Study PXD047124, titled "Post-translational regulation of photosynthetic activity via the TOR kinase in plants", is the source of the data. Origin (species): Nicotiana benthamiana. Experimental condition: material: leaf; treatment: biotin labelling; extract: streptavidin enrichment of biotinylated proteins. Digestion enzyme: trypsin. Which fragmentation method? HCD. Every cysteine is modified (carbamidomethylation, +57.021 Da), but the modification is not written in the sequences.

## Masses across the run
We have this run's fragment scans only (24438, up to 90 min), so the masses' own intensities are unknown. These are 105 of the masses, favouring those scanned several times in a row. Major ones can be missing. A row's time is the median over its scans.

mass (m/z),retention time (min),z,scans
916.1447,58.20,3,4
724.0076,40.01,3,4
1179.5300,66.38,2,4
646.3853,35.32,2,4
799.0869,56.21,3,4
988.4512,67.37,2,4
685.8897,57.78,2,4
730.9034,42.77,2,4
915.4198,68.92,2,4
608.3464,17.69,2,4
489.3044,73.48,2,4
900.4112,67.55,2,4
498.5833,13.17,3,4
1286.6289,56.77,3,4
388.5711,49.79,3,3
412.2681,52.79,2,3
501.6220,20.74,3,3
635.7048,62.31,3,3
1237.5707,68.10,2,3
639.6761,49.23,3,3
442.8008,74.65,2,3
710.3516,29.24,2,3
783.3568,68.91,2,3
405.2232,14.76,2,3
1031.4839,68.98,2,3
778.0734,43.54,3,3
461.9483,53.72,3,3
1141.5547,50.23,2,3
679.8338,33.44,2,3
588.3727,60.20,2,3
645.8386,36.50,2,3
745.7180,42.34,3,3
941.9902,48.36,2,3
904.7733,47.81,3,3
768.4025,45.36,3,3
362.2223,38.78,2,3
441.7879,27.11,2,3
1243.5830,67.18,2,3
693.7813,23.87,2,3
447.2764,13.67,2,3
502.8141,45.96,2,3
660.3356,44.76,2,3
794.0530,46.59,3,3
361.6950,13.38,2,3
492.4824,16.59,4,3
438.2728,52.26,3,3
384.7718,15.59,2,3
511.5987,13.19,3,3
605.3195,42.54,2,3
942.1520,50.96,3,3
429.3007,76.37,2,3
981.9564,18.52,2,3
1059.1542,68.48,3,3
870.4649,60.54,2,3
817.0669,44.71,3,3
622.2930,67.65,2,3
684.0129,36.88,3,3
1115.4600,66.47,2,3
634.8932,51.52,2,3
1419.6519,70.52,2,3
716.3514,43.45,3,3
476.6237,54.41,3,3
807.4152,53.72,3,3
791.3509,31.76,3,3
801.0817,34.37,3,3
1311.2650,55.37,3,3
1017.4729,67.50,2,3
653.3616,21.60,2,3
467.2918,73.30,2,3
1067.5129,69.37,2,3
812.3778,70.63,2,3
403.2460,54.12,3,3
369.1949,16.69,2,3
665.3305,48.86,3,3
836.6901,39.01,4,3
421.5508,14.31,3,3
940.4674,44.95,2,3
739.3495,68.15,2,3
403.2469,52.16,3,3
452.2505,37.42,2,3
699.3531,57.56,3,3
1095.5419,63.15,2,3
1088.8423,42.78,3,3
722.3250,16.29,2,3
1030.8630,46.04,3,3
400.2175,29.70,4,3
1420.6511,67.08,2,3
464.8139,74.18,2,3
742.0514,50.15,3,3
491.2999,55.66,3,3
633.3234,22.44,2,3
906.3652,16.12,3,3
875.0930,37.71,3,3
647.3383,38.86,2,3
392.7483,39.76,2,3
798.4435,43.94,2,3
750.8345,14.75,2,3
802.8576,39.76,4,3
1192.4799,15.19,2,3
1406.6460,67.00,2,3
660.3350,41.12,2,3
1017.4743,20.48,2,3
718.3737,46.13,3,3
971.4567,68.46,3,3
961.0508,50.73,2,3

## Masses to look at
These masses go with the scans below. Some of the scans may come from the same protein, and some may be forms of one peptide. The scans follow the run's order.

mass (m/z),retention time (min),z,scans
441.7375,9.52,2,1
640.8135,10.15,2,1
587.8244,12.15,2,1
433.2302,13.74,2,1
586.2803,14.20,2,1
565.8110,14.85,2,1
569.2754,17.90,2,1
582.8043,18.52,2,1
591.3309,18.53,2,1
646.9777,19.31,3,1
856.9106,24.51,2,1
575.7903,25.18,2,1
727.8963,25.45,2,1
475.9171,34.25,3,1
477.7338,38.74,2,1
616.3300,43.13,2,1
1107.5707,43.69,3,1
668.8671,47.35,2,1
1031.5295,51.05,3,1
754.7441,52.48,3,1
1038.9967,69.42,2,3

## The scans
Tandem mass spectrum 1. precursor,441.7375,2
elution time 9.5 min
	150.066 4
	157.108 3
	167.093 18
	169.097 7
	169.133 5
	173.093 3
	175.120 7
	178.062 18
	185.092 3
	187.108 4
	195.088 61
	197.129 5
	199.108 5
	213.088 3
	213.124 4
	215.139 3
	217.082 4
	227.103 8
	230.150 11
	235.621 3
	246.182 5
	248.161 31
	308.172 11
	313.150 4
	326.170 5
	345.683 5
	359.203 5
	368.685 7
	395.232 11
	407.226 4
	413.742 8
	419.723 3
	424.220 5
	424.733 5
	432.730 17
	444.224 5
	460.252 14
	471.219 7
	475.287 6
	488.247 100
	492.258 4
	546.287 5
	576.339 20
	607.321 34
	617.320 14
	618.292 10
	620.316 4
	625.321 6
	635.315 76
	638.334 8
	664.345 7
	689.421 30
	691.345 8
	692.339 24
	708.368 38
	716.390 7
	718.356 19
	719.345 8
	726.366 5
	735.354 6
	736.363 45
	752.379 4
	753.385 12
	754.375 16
What it could be: {"RTTEFTK": "99%"}
Source protein: Uncharacterized protein LOC107765441 isoform X1 (LOC107765441, A0AC58SQV3, Nicotiana tabacum)
Fragment matches:
y2 248.161
y3 395.232
y5 625.321
y6 726.366
b3 359.203
b4 488.247
b5 635.315
b6 736.363
b6 2+ 368.685
y2-H2O 230.150
b4-NH3 471.219
b4-H2O 2+ 235.621
b5-NH3 618.292
b6-H2O 718.356
b6-NH3 719.345
a4 460.252
a5 607.321
a6 708.368
precursor-H2O 2+ 432.730

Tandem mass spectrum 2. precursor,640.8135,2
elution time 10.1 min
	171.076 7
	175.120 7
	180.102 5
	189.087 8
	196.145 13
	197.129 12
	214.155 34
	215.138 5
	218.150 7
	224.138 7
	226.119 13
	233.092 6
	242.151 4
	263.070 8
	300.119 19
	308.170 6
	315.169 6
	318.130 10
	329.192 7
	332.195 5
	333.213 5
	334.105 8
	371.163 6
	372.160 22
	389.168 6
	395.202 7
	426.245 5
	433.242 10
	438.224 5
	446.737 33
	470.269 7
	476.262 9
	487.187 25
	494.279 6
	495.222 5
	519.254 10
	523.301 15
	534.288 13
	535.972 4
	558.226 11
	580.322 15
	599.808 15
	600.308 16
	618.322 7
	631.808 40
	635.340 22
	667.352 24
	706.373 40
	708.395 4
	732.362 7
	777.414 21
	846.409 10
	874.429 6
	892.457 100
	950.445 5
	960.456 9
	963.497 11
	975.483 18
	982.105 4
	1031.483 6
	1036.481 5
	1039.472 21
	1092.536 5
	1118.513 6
What it could be: {"STEAPQSGPPPGR": "99%"}
Source protein: WW domain-binding protein 4 (LOC104247135, A0A1U7YB91, Nicotiana sylvestris)
Fragment matches:
y1 175.120
y3 329.192
y4 426.245
y5 523.301
y6 580.322
y7 667.352
y9 892.457
y9 2+ 446.737
y10 963.497
y11 1092.536
b2 189.087
b3 318.130
b4 389.168
y8-H2O 777.414
y9-NH3 2+ 438.224
b2-H2O 171.076
b3-H2O 300.119
b4-H2O 371.163
b11-H2O 1031.483
precursor-H2O 2+ 631.808
int PQ 226.119

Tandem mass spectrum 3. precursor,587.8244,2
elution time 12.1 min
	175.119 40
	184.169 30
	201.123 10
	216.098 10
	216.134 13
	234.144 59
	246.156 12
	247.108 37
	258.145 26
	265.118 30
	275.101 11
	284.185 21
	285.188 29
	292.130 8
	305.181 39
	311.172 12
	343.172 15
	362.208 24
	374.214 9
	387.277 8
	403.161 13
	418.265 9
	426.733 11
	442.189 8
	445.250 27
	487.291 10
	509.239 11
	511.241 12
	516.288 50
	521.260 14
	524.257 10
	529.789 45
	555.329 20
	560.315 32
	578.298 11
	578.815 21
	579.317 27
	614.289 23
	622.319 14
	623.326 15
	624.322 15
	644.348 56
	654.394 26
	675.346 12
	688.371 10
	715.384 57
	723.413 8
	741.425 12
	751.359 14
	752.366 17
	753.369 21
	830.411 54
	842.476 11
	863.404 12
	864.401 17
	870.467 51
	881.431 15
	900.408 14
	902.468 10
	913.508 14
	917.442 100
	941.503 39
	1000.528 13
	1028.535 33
What it could be: {"RADVIVSEASK": "99%"}
Source protein: Uncharacterized protein LOC107765441 isoform X1 (LOC107765441, A0AC58SQV3, Nicotiana tabacum)
Fragment matches:
y2 234.144
y3 305.181
y5 521.260
b3 343.172
b5 555.329
b6 654.394
b7 741.425
b8 870.467
b9 941.503
b10 1028.535
y2-H2O 216.134
y10-H2O 1000.528
b7-H2O 723.413
b7-H2O 2+ 362.208
b8-H2O 2+ 426.733
a8 842.476
a9 913.508
precursor-H2O 2+ 578.815
precursor-NH3 2+ 579.317
Likely interfering peptide: SGLSDAQAAQAR/2 at m/z 587.79, with y1 175.119, y2 246.156, b3 258.145, y3 374.214, y4 445.250, y5 516.288, y6 644.348, y7 715.384, y8 830.411, y9 917.442

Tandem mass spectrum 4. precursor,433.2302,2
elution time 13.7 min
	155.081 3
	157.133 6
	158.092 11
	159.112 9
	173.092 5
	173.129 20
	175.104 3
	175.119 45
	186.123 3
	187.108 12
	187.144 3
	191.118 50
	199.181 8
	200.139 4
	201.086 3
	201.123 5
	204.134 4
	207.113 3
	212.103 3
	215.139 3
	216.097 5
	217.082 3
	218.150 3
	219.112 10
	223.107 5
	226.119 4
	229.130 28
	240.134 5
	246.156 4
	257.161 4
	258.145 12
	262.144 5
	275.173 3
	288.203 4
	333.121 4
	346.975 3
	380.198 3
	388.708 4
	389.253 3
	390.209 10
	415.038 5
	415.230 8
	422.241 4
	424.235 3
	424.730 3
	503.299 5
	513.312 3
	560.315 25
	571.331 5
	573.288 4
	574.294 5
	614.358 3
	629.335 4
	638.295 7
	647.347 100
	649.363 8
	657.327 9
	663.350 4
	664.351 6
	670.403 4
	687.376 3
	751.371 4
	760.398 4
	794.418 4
What it could be: {"AFSGLQSR": "99%"}
Source protein: Phosphate transporter PHO1 homolog 9 (LOC107822632, A0A1S4CTV1, Nicotiana tabacum)
Fragment matches:
y1 175.119
y3 390.209
y4 503.299
y5 560.315
y6 647.347
y7 794.418
b2 219.112
y1-NH3 158.092
y6-H2O 629.335
y7-H2O 2+ 388.708
a2 191.118
int QS 216.097
int SGL-H2O 240.134
int SGL 258.145

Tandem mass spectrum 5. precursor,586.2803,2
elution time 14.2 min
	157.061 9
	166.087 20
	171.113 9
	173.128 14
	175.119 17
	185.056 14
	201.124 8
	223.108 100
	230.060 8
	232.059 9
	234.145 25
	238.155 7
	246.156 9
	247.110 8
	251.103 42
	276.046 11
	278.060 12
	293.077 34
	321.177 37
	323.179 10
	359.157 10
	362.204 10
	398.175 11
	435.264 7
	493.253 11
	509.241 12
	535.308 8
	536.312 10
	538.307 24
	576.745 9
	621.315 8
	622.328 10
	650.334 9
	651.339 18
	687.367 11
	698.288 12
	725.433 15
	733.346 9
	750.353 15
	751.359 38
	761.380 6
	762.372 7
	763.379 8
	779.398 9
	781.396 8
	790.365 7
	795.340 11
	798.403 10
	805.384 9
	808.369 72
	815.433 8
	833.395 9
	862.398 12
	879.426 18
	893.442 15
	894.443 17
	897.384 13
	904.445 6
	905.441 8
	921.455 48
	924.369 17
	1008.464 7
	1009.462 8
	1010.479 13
What it could be: {"SYLGSSDEVSK": "65%"}
Source protein: Phosphate transporter PHO1 homolog 9 (LOC107822632, A0A1S4CTV1, Nicotiana tabacum), if the peptide is right
Fragment matches:
y2 234.145
y8 808.369
y9 921.455
b2 251.103
y8-H2O 790.365
a2 223.108

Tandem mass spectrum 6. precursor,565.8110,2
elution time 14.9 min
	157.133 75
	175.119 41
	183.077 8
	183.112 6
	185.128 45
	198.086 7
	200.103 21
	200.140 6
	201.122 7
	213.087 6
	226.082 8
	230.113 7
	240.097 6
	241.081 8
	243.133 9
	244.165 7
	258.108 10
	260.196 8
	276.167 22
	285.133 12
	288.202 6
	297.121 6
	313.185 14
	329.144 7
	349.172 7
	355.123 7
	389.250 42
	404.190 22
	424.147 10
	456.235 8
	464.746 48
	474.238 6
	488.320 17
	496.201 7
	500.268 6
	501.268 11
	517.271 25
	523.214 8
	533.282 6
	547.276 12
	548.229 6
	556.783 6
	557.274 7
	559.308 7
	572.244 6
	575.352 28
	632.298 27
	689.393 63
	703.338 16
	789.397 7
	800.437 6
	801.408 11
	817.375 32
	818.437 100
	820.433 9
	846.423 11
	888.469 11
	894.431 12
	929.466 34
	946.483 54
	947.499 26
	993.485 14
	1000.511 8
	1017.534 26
What it could be: {"LAQENSVLTR": "99%"}
Source protein: Uncharacterized protein LOC104211536 (LOC104211536, A0A1U7UXK9, Nicotiana sylvestris)
Fragment matches:
y1 175.119
y2 276.167
y3 389.250
y4 488.320
y5 575.352
y6 689.393
y7 818.437
y8 946.483
y9 1017.534
b2 185.128
b3 313.185
y7-H2O 800.437
y7-NH3 801.408
y8-NH3 929.466
y8-H2O 2+ 464.746
y9-NH3 1000.511
y9-H2O 2+ 500.268
a2 157.133
int AQ 200.103
int QE-CO 230.113
int QE-H2O 240.097
int QE 258.108
int AQE 329.144

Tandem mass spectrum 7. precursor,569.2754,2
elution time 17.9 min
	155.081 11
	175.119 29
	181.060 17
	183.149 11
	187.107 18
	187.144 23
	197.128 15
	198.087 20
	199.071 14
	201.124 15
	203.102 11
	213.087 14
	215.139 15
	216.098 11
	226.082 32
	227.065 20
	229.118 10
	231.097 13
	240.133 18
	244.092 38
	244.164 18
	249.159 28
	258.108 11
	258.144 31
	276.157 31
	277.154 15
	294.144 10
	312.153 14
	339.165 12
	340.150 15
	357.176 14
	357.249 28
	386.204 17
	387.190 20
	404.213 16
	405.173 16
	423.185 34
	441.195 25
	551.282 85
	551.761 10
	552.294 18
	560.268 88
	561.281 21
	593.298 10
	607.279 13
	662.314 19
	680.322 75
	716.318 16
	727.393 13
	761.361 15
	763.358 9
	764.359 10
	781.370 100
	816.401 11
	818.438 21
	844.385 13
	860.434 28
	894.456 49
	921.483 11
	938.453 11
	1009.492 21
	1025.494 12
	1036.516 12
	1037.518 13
What it could be: {"QDLTEFQEK": "99%"}
Source protein: Uncharacterized protein LOC107765441 isoform X1 (LOC107765441, A0AC58SQV3, Nicotiana tabacum)
Fragment matches:
y2 276.157
y3 404.213
y4 551.282
y5 680.322
y6 781.370
y7 894.456
b2 244.092
b3 357.176
y2-H2O 258.144
y3-H2O 386.204
y3-NH3 387.190
y5-H2O 662.314
y6-H2O 763.358
b2-H2O 226.082
b2-NH3 227.065
b3-H2O 339.165
b3-NH3 340.150
b4-NH3 441.195
b6-H2O 716.318
b7-H2O 844.385
a2 216.098
precursor-H2O 2+ 560.268
int LT-CO 187.144
int LT-H2O 197.128
int DL-CO 201.124
int TE-CO 203.102
int TE-H2O 213.087
int LT 215.139
int DL 229.118
int TE 231.097
int QE 258.108
int EFQ 405.173

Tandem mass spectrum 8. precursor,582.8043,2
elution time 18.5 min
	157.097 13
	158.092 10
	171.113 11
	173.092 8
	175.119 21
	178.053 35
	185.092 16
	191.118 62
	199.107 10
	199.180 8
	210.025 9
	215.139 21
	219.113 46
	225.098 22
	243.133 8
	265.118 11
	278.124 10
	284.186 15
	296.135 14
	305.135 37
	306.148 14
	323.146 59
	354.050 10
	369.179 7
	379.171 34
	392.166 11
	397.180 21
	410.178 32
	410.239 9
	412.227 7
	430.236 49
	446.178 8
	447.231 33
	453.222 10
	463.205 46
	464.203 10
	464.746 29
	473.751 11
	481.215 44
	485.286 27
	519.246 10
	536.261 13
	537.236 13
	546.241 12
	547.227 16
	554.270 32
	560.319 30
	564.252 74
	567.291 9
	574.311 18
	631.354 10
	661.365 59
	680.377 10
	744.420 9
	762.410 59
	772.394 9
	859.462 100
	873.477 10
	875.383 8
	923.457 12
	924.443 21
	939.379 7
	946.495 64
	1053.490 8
What it could be: {"AFSPTTINTGR": "99%"}
Source protein: Protein transport protein Sec61 subunit alpha (LOC104247866, A0A1U7YJZ0, Nicotiana sylvestris)
Fragment matches:
y1 175.119
y4 447.231
y5 560.319
y6 661.365
y7 762.410
y8 859.462
y8 2+ 430.236
y9 946.495
y9 2+ 473.751
b2 219.113
b3 306.148
y1-NH3 158.092
y9-H2O 2+ 464.746
a2 191.118

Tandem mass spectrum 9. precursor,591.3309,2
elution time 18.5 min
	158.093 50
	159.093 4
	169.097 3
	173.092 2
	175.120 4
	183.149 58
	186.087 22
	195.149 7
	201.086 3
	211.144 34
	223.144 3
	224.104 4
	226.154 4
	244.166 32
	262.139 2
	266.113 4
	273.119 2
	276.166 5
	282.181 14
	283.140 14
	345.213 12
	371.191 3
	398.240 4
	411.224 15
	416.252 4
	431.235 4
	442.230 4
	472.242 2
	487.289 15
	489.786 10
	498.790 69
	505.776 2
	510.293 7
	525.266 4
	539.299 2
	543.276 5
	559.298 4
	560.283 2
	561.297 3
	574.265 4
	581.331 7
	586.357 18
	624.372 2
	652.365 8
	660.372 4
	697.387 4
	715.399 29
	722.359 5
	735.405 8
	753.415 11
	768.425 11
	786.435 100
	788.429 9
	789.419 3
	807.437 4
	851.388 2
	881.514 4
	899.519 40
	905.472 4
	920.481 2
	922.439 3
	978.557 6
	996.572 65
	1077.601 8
What it could be: {"NAPIAEVAATPK": "99%"}
Source protein: Phosphate transporter PHO1 homolog 9 (LOC107822632, A0A1S4CTV1, Nicotiana tabacum)
Fragment matches:
y2 244.166
y3 345.213
y4 416.252
y5 487.289
y6 586.357
y7 715.399
y8 786.435
y9 899.519
y10 996.572
y10 2+ 498.790
b2 186.087
b3 283.140
y2-H2O 226.154
y4-H2O 398.240
y7-H2O 697.387
y8-H2O 768.425
y9-H2O 881.514
y10-H2O 978.557
y10-H2O 2+ 489.786
b3-NH3 266.113
b10-H2O 920.481
a2 158.093
int AP 169.097
int AT 173.092
int PI-CO 183.149
int AE 201.086
int PI 211.144
int API 282.181
int AEVA 371.191
int PIAE 411.224
int PIAEV 510.293
int PIAEVA 581.331

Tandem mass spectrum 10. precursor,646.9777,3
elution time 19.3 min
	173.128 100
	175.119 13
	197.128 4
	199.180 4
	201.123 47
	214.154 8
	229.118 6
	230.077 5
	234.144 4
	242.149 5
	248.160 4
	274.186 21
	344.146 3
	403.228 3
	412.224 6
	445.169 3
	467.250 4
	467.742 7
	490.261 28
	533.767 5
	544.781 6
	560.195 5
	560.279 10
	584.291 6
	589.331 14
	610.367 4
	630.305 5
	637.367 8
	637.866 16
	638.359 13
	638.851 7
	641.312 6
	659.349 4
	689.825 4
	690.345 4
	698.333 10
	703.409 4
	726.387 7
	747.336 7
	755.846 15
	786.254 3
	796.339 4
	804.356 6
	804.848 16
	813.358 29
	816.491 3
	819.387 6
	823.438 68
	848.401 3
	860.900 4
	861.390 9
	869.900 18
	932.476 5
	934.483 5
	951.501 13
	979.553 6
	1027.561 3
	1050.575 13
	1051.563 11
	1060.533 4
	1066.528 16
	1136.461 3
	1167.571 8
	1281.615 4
What it could be: {"SIIDDNNTDQPHVSEVR": "99%"}
Source protein: Uncharacterized protein LOC104211536 (LOC104211536, A0A1U7UXK9, Nicotiana sylvestris)
Fragment matches:
y1 175.119
y2 274.186
y3 403.228
y4 490.261
y5 589.331
y6 726.387
y7 823.438
y7 2+ 412.224
y8 951.501
y9 1066.528
y9 2+ 533.767
y10 1167.571
y10 2+ 584.291
y11 1281.615
y11 2+ 641.312
y12 2+ 698.333
y13 2+ 755.846
y14 2+ 813.358
y15 2+ 869.900
b2 201.123
y8-H2O 2+ 467.250
y8-NH3 2+ 467.742
y12-NH3 2+ 689.825
y13-NH3 2+ 747.336
y14-H2O 2+ 804.356
y14-NH3 2+ 804.848
y15-H2O 2+ 860.900
y15-NH3 2+ 861.390
a2 173.128
int ID 229.118
int DN 230.077
int IDD 344.146
int DNNT 445.169

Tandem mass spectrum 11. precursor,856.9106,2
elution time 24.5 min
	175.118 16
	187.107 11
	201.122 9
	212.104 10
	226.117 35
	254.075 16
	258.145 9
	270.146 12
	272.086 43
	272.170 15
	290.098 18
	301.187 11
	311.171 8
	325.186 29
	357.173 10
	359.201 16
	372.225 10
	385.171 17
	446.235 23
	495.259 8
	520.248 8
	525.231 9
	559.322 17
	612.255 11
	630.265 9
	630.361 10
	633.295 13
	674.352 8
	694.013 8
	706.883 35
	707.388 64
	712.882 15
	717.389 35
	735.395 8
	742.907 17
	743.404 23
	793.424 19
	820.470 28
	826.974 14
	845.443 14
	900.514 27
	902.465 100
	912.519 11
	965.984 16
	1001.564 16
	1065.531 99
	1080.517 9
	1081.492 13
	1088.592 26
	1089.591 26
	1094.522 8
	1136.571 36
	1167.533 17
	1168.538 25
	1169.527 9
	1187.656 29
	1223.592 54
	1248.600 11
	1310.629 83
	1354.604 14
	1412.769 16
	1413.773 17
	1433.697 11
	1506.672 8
What it could be: {"DSSLSSAYGQSALSSPR": "99%"}
Source protein: Uncharacterized protein LOC104211536 (LOC104211536, A0A1U7UXK9, Nicotiana sylvestris)
Fragment matches:
y1 175.118
y2 272.170
y3 359.201
y4 446.235
y5 559.322
y6 630.361
y7 717.389
y8 845.443
y9 902.465
y10 1065.531
y11 1136.571
y12 1223.592
y13 1310.629
b3 290.098
b14 1354.604
b3-H2O 272.086
b4-H2O 385.171
b7-H2O 630.265
int SL 201.122

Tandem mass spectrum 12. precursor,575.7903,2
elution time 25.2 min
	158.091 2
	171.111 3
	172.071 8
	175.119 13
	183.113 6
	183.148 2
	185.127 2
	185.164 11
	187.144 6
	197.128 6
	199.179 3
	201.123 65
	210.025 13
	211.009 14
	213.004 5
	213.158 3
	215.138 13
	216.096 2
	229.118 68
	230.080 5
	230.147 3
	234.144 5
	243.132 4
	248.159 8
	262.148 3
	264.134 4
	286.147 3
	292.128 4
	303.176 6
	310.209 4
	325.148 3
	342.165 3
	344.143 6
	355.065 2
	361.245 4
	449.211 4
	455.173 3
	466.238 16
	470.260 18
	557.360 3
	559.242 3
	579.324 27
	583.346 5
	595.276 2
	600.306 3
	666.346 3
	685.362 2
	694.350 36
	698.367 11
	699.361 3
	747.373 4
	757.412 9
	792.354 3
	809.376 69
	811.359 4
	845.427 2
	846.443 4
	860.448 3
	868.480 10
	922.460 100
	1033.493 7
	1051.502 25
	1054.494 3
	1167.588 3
What it could be: {"VEIDDLYQR": "99%"}
Source protein: Long-chain-fatty-acid--CoA ligase (LOC104224714, A0A1U7WKC9, Nicotiana sylvestris)
Fragment matches:
y1 175.119
y2 303.176
y3 466.238
y4 579.324
y5 694.350
y6 809.376
y7 922.460
y8 1051.502
b2 229.118
y1-NH3 158.091
y2-NH3 286.147
y3-NH3 449.211
y6-NH3 792.354
y8-H2O 1033.493
a2 201.123
int EI-CO 215.138
int EI 243.132
int YQ-CO 264.134
int YQ 292.128
int IDD 344.143

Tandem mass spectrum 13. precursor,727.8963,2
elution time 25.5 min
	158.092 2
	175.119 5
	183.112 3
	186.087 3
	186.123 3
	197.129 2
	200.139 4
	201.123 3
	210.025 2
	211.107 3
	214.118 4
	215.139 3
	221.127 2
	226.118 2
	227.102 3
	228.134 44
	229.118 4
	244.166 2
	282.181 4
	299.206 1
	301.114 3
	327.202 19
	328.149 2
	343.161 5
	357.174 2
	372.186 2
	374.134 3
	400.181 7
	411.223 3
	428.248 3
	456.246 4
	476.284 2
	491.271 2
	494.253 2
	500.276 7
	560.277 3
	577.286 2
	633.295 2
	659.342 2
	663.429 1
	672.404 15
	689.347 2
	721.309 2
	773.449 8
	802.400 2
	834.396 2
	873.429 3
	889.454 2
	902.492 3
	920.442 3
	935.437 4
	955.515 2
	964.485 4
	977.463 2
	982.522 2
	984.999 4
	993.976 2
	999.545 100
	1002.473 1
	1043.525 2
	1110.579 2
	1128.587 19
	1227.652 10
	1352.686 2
What it could be: {"INVEPETPVSTLR": "99%"}
Source protein: Phosphate transporter PHO1 homolog 9 (LOC107822632, A0A1S4CTV1, Nicotiana tabacum)
Fragment matches:
y1 175.119
y4 476.284
y6 672.404
y7 773.449
y8 902.492
y9 999.545
y9 2+ 500.276
y10 1128.587
y11 1227.652
b2 228.134
b3 327.202
b4 456.246
y1-NH3 158.092
y9-NH3 982.522
y9-H2O 2+ 491.271
y10-H2O 1110.579
b2-NH3 211.107
a2 200.139
a3 299.206
a4 428.248
int NV-CO 186.123
int PV 197.129
int VE-CO 201.123
int NV 214.118
int TL 215.139
int EP 227.102
int VE 229.118
int PET 328.149
int NVE 343.161

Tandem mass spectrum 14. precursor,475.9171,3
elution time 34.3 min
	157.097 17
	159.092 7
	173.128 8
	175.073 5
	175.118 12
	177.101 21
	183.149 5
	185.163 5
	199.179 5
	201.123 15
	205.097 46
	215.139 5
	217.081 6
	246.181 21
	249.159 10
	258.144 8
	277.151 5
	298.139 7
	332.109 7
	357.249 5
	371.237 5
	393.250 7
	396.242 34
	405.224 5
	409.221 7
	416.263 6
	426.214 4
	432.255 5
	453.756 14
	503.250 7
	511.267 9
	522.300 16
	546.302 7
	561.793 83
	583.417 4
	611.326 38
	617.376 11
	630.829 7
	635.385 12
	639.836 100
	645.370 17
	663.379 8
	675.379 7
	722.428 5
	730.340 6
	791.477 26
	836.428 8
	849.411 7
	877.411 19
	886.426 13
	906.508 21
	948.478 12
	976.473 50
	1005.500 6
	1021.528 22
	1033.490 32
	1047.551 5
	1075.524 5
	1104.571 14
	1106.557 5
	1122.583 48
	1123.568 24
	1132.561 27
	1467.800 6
What it could be: {"FGVTDDLREFVK": "99%"}
Source protein: Uncharacterized protein LOC107765441 isoform X1 (LOC107765441, A0AC58SQV3, Nicotiana tabacum)
Fragment matches:
y2 246.181
y3 393.250
y4 522.300
y6 791.477
y6 2+ 396.242
y7 906.508
y7 2+ 453.756
y8 1021.528
y8 2+ 511.267
y9 1122.583
y9 2+ 561.793
y10 2+ 611.326
y11 2+ 639.836
b2 205.097
b9 1033.490
y9-H2O 1104.571
y11-H2O 2+ 630.829
b7-H2O 730.340
a2 177.101
a9 1005.500
int GV 157.097
int VT-CO 173.128
int VT 201.123
int TD 217.081
int GVT 258.144
int TDD 332.109
int LREF 546.302

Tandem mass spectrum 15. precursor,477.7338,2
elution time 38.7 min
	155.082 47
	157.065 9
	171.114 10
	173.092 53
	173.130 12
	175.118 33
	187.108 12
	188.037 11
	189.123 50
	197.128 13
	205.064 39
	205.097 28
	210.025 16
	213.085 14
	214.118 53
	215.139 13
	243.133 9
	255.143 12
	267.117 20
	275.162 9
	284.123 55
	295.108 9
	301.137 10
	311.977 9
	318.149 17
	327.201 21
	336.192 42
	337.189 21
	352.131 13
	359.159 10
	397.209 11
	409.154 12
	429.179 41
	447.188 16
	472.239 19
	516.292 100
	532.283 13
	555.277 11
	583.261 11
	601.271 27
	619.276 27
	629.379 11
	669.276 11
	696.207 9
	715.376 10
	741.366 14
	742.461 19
What it could be: {"ATELGM(ox)FGL": "70%"}
Source protein: Protein transport protein Sec61 subunit alpha (LOC104247866, A0A1U7YJZ0, Nicotiana sylvestris), if the peptide is right
Fragment matches:
y2 189.123
y3 336.192
b2 173.092
b5 472.239
b6 619.276
y2-H2O 171.114
b2-H2O 155.082
b3-H2O 284.123
b4-H2O 397.209
b6-CH4SO 555.277
b6-H2O 601.271
int LGM(ox) 318.149
int GM(ox)F 352.131
int GM(ox)FG 409.154
int ELGM(ox) 447.188

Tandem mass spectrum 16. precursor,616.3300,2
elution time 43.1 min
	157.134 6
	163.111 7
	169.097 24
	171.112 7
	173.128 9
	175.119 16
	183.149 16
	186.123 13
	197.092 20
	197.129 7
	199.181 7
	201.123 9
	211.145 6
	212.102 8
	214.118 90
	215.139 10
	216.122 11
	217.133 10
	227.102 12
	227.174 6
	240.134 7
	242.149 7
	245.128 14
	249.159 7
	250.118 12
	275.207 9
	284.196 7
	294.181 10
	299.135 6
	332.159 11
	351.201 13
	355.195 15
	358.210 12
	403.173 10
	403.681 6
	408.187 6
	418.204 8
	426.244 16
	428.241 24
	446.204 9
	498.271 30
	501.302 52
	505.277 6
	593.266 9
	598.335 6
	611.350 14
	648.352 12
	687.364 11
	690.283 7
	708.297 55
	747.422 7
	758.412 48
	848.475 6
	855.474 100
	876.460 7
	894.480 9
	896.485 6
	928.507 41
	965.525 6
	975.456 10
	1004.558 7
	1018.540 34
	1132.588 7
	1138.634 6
What it could be: {"VNYPFIFGFK": "99%"}
Source protein: Phosphate transporter PHO1 homolog 9 (LOC107822632, A0A1S4CTV1, Nicotiana tabacum)
Fragment matches:
y2 294.181
y3 351.201
y4 498.271
y5 611.350
y6 758.412
y7 855.474
y7 2+ 428.241
y8 1018.540
y9 1132.588
b2 214.118
b2-NH3 197.092
a2 186.123
int PF-CO 217.133
int PF 245.128
int PFI 358.210
int PFIF 505.277
Likely interfering peptide: GIPAFVAMLGTR/2 at m/z 616.84, with b2 171.112, y1 175.119, y6 648.352, y7 747.422, y8 894.480, y9 965.525

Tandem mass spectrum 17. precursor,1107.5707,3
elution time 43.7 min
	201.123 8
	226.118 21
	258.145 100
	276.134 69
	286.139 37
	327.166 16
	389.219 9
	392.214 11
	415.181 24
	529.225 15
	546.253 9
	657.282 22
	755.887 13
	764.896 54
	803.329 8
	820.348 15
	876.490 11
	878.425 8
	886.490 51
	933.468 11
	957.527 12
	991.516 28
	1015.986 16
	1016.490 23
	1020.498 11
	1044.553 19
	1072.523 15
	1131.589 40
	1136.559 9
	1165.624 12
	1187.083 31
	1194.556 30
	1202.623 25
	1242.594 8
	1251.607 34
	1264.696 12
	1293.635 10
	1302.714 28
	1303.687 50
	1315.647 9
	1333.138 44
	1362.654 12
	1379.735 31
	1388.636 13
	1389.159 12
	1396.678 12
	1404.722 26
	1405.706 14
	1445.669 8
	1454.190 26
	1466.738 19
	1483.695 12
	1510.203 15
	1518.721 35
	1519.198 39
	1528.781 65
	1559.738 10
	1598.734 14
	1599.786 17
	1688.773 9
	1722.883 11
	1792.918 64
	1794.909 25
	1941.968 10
What it could be: unknown

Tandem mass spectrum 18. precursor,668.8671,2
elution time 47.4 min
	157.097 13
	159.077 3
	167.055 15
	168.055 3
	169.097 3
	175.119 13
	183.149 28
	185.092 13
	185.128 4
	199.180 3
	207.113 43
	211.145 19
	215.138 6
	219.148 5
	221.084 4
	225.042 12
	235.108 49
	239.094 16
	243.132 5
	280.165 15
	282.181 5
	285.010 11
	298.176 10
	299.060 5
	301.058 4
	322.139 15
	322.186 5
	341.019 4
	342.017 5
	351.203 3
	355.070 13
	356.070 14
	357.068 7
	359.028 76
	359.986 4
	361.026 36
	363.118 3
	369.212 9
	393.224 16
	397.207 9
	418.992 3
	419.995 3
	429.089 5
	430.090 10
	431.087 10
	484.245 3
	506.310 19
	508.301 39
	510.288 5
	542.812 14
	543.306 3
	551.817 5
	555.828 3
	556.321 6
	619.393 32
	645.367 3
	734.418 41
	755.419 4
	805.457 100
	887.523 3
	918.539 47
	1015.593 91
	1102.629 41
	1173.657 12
What it could be: {"YASPLADLLAFR": "99%"}
Source protein: Long-chain-fatty-acid--CoA ligase (LOC104224714, A0A1U7WKC9, Nicotiana sylvestris)
Fragment matches:
y1 175.119
y2 322.186
y3 393.224
y4 506.310
y5 619.393
y6 734.418
y7 805.457
y8 918.539
y9 1015.593
y9 2+ 508.301
y10 1102.629
y10 2+ 551.817
y11 1173.657
b2 235.108
b3 322.139
y10-H2O 2+ 542.812
y10-NH3 2+ 543.306
a2 207.113
int SP-CO 157.097
int AS 159.077
int PL-CO 183.149
int SP 185.092
int LA 185.128
int PL 211.145
int SPL-H2O 280.165
int PLA 282.181
int SPL 298.176
int ASPL 369.212
int PLAD 397.207
int PLADL 510.288

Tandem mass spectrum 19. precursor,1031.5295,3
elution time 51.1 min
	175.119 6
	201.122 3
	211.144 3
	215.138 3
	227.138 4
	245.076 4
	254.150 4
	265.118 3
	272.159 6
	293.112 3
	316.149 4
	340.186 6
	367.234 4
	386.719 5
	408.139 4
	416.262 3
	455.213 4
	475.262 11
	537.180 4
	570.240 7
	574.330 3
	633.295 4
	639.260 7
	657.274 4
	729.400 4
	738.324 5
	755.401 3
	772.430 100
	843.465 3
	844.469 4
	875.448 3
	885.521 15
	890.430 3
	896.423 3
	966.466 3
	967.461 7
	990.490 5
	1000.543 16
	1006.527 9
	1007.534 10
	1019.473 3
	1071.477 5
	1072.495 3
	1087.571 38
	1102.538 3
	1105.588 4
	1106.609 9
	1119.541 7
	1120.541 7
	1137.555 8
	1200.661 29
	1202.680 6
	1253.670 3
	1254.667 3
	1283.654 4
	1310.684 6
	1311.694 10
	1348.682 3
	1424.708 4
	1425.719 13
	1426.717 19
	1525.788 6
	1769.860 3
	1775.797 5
What it could be: {"GITINTFQDFPLEDDSVISDIPTVSNVR": "90%"}
Source protein: Uncharacterized protein LOC107765441 isoform X1 (LOC107765441, A0AC58SQV3, Nicotiana tabacum)
Fragment matches:
y1 175.119
y4 475.262
y5 574.330
y7 772.430
y7 2+ 386.719
y8 885.521
y9 1000.543
y10 1087.571
y11 1200.661
b3 272.159
b9 990.490
b10 1137.555
y7-NH3 755.401
b3-H2O 254.150
b4-H2O 367.234
b7-H2O 729.400
b10-H2O 1119.541
b10-NH3 1120.541
b16-H2O 1775.797
int IS 201.122
int PL 211.144
int IT 215.138
int ED 245.076
int ISD 316.149
int PLE 340.186
int PLED 455.213
int PLEDD 570.240
int PLEDDS 657.274

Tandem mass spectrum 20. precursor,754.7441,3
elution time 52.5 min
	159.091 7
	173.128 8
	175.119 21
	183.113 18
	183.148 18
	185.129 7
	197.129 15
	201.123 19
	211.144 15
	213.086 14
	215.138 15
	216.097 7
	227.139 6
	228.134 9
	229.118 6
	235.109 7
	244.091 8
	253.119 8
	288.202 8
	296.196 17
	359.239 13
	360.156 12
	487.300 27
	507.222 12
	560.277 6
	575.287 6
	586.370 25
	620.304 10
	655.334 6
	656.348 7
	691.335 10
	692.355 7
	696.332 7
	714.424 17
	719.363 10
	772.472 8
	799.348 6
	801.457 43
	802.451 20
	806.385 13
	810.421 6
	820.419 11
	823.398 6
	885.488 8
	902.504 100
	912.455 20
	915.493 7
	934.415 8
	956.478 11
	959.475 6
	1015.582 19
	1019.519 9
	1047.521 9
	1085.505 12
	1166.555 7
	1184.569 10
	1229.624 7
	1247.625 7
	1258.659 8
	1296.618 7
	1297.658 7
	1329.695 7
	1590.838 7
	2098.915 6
What it could be: {"VTLPDFFLADQLTSQVQAIR": "70%", "VTLPDFFLADQITSQVQAIR": "30%"}
Source protein: Phosphate transporter PHO1 homolog 9 (LOC107822632, A0A1S4CTV1, Nicotiana tabacum)
Fragment matches for the first candidate:
y1 175.119
y2 288.202
y3 359.239
y4 487.300
y5 586.370
y6 714.424
y7 801.457
y8 902.504
y9 1015.582
y11 1258.659
y12 1329.695
b2 201.123
b7 820.419
b11 1247.625
y8-NH3 885.488
y12-H2O 2+ 656.348
b2-H2O 183.113
b3-H2O 296.196
b6-H2O 655.334
b8-H2O 915.493
b11-H2O 1229.624
a2 173.128
int LP-CO 183.148
int LA 185.129
int TL-H2O 197.129
int LP 211.144
int PD 213.086
int TL 215.138
int SQ 216.097
int QV 228.134
int DQ 244.091
int PDF 360.156
int PDFF 507.222
int PDFFL 620.304

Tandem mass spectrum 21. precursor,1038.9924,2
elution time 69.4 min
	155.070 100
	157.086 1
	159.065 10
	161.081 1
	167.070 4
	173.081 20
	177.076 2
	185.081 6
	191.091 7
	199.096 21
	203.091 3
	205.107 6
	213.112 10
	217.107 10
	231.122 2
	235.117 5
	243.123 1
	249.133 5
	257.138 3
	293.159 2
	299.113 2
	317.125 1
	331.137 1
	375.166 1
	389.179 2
What it could be: unassigned

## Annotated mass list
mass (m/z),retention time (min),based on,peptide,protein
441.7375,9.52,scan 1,RTTEFTK,Uncharacterized protein LOC107765441 isoform X1 (A0AC58SQV3)
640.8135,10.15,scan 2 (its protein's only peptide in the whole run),STEAPQSGPPPGR,WW domain-binding protein 4 (A0A1U7YB91) (rests on one peptide)
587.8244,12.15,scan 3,RADVIVSEASK,Uncharacterized protein LOC107765441 isoform X1 (A0AC58SQV3)
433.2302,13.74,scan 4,AFSGLQSR,Phosphate transporter PHO1 homolog 9 (A0A1S4CTV1)
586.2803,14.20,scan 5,SYLGSSDEVSK (uncertain),"Phosphate transporter PHO1 homolog 9 (A0A1S4CTV1), if the peptide is right"
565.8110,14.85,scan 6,LAQENSVLTR,Uncharacterized protein LOC104211536 (A0A1U7UXK9)
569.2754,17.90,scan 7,QDLTEFQEK,Uncharacterized protein LOC107765441 isoform X1 (A0AC58SQV3)
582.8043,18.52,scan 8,AFSPTTINTGR,Protein transport protein Sec61 subunit alpha (A0A1U7YJZ0)
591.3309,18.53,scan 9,NAPIAEVAATPK,Phosphate transporter PHO1 homolog 9 (A0A1S4CTV1)
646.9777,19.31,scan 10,SIIDDNNTDQPHVSEVR,Uncharacterized protein LOC104211536 (A0A1U7UXK9)
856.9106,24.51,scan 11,DSSLSSAYGQSALSSPR,Uncharacterized protein LOC104211536 (A0A1U7UXK9)
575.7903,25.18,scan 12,VEIDDLYQR,Long-chain-fatty-acid--CoA ligase (A0A1U7WKC9)
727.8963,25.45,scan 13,INVEPETPVSTLR,Phosphate transporter PHO1 homolog 9 (A0A1S4CTV1)
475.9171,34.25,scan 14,FGVTDDLREFVK,Uncharacterized protein LOC107765441 isoform X1 (A0AC58SQV3)
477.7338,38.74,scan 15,ATELGM(ox)FGL (uncertain),"Protein transport protein Sec61 subunit alpha (A0A1U7YJZ0), if the peptide is right"
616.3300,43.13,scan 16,VNYPFIFGFK,Phosphate transporter PHO1 homolog 9 (A0A1S4CTV1)
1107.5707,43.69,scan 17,not assigned,-
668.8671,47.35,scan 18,YASPLADLLAFR,Long-chain-fatty-acid--CoA ligase (A0A1U7WKC9)
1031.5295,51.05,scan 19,GITINTFQDFPLEDDSVISDIPTVSNVR,Uncharacterized protein LOC107765441 isoform X1 (A0AC58SQV3)
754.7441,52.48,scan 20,VTLPDFFLADQLTSQVQAIR (I or L uncertain),Phosphate transporter PHO1 homolog 9 (A0A1S4CTV1)
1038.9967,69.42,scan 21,not assigned,-

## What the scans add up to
- Scans 1, 3, 7, 14 and 19: 5 peptides of Uncharacterized protein LOC107765441 isoform X1 (LOC107765441, A0AC58SQV3, Nicotiana tabacum). These scans cover residues 17-23, 82-92 and 143-191 of its 316 residues.
- Scans 4, 9, 13, 16 and 20: 5 peptides of Phosphate transporter PHO1 homolog 9 (LOC107822632, A0A1S4CTV1, Nicotiana tabacum). These scans cover residues 39-50, 62-69, 436-445, 663-675 and 963-982 of its 1197 residues. Scan 5 may belong here too.
- Scans 6, 10 and 11: 3 peptides of Uncharacterized protein LOC104211536 (LOC104211536, A0A1U7UXK9, Nicotiana sylvestris). These scans cover residues 53-69, 153-169 and 363-372 of its 453 residues.
- Scans 12 and 18: 2 peptides of Long-chain-fatty-acid--CoA ligase (LOC104224714, A0A1U7WKC9, Nicotiana sylvestris). These scans cover residues 366-377 and 648-656 of its 663 residues.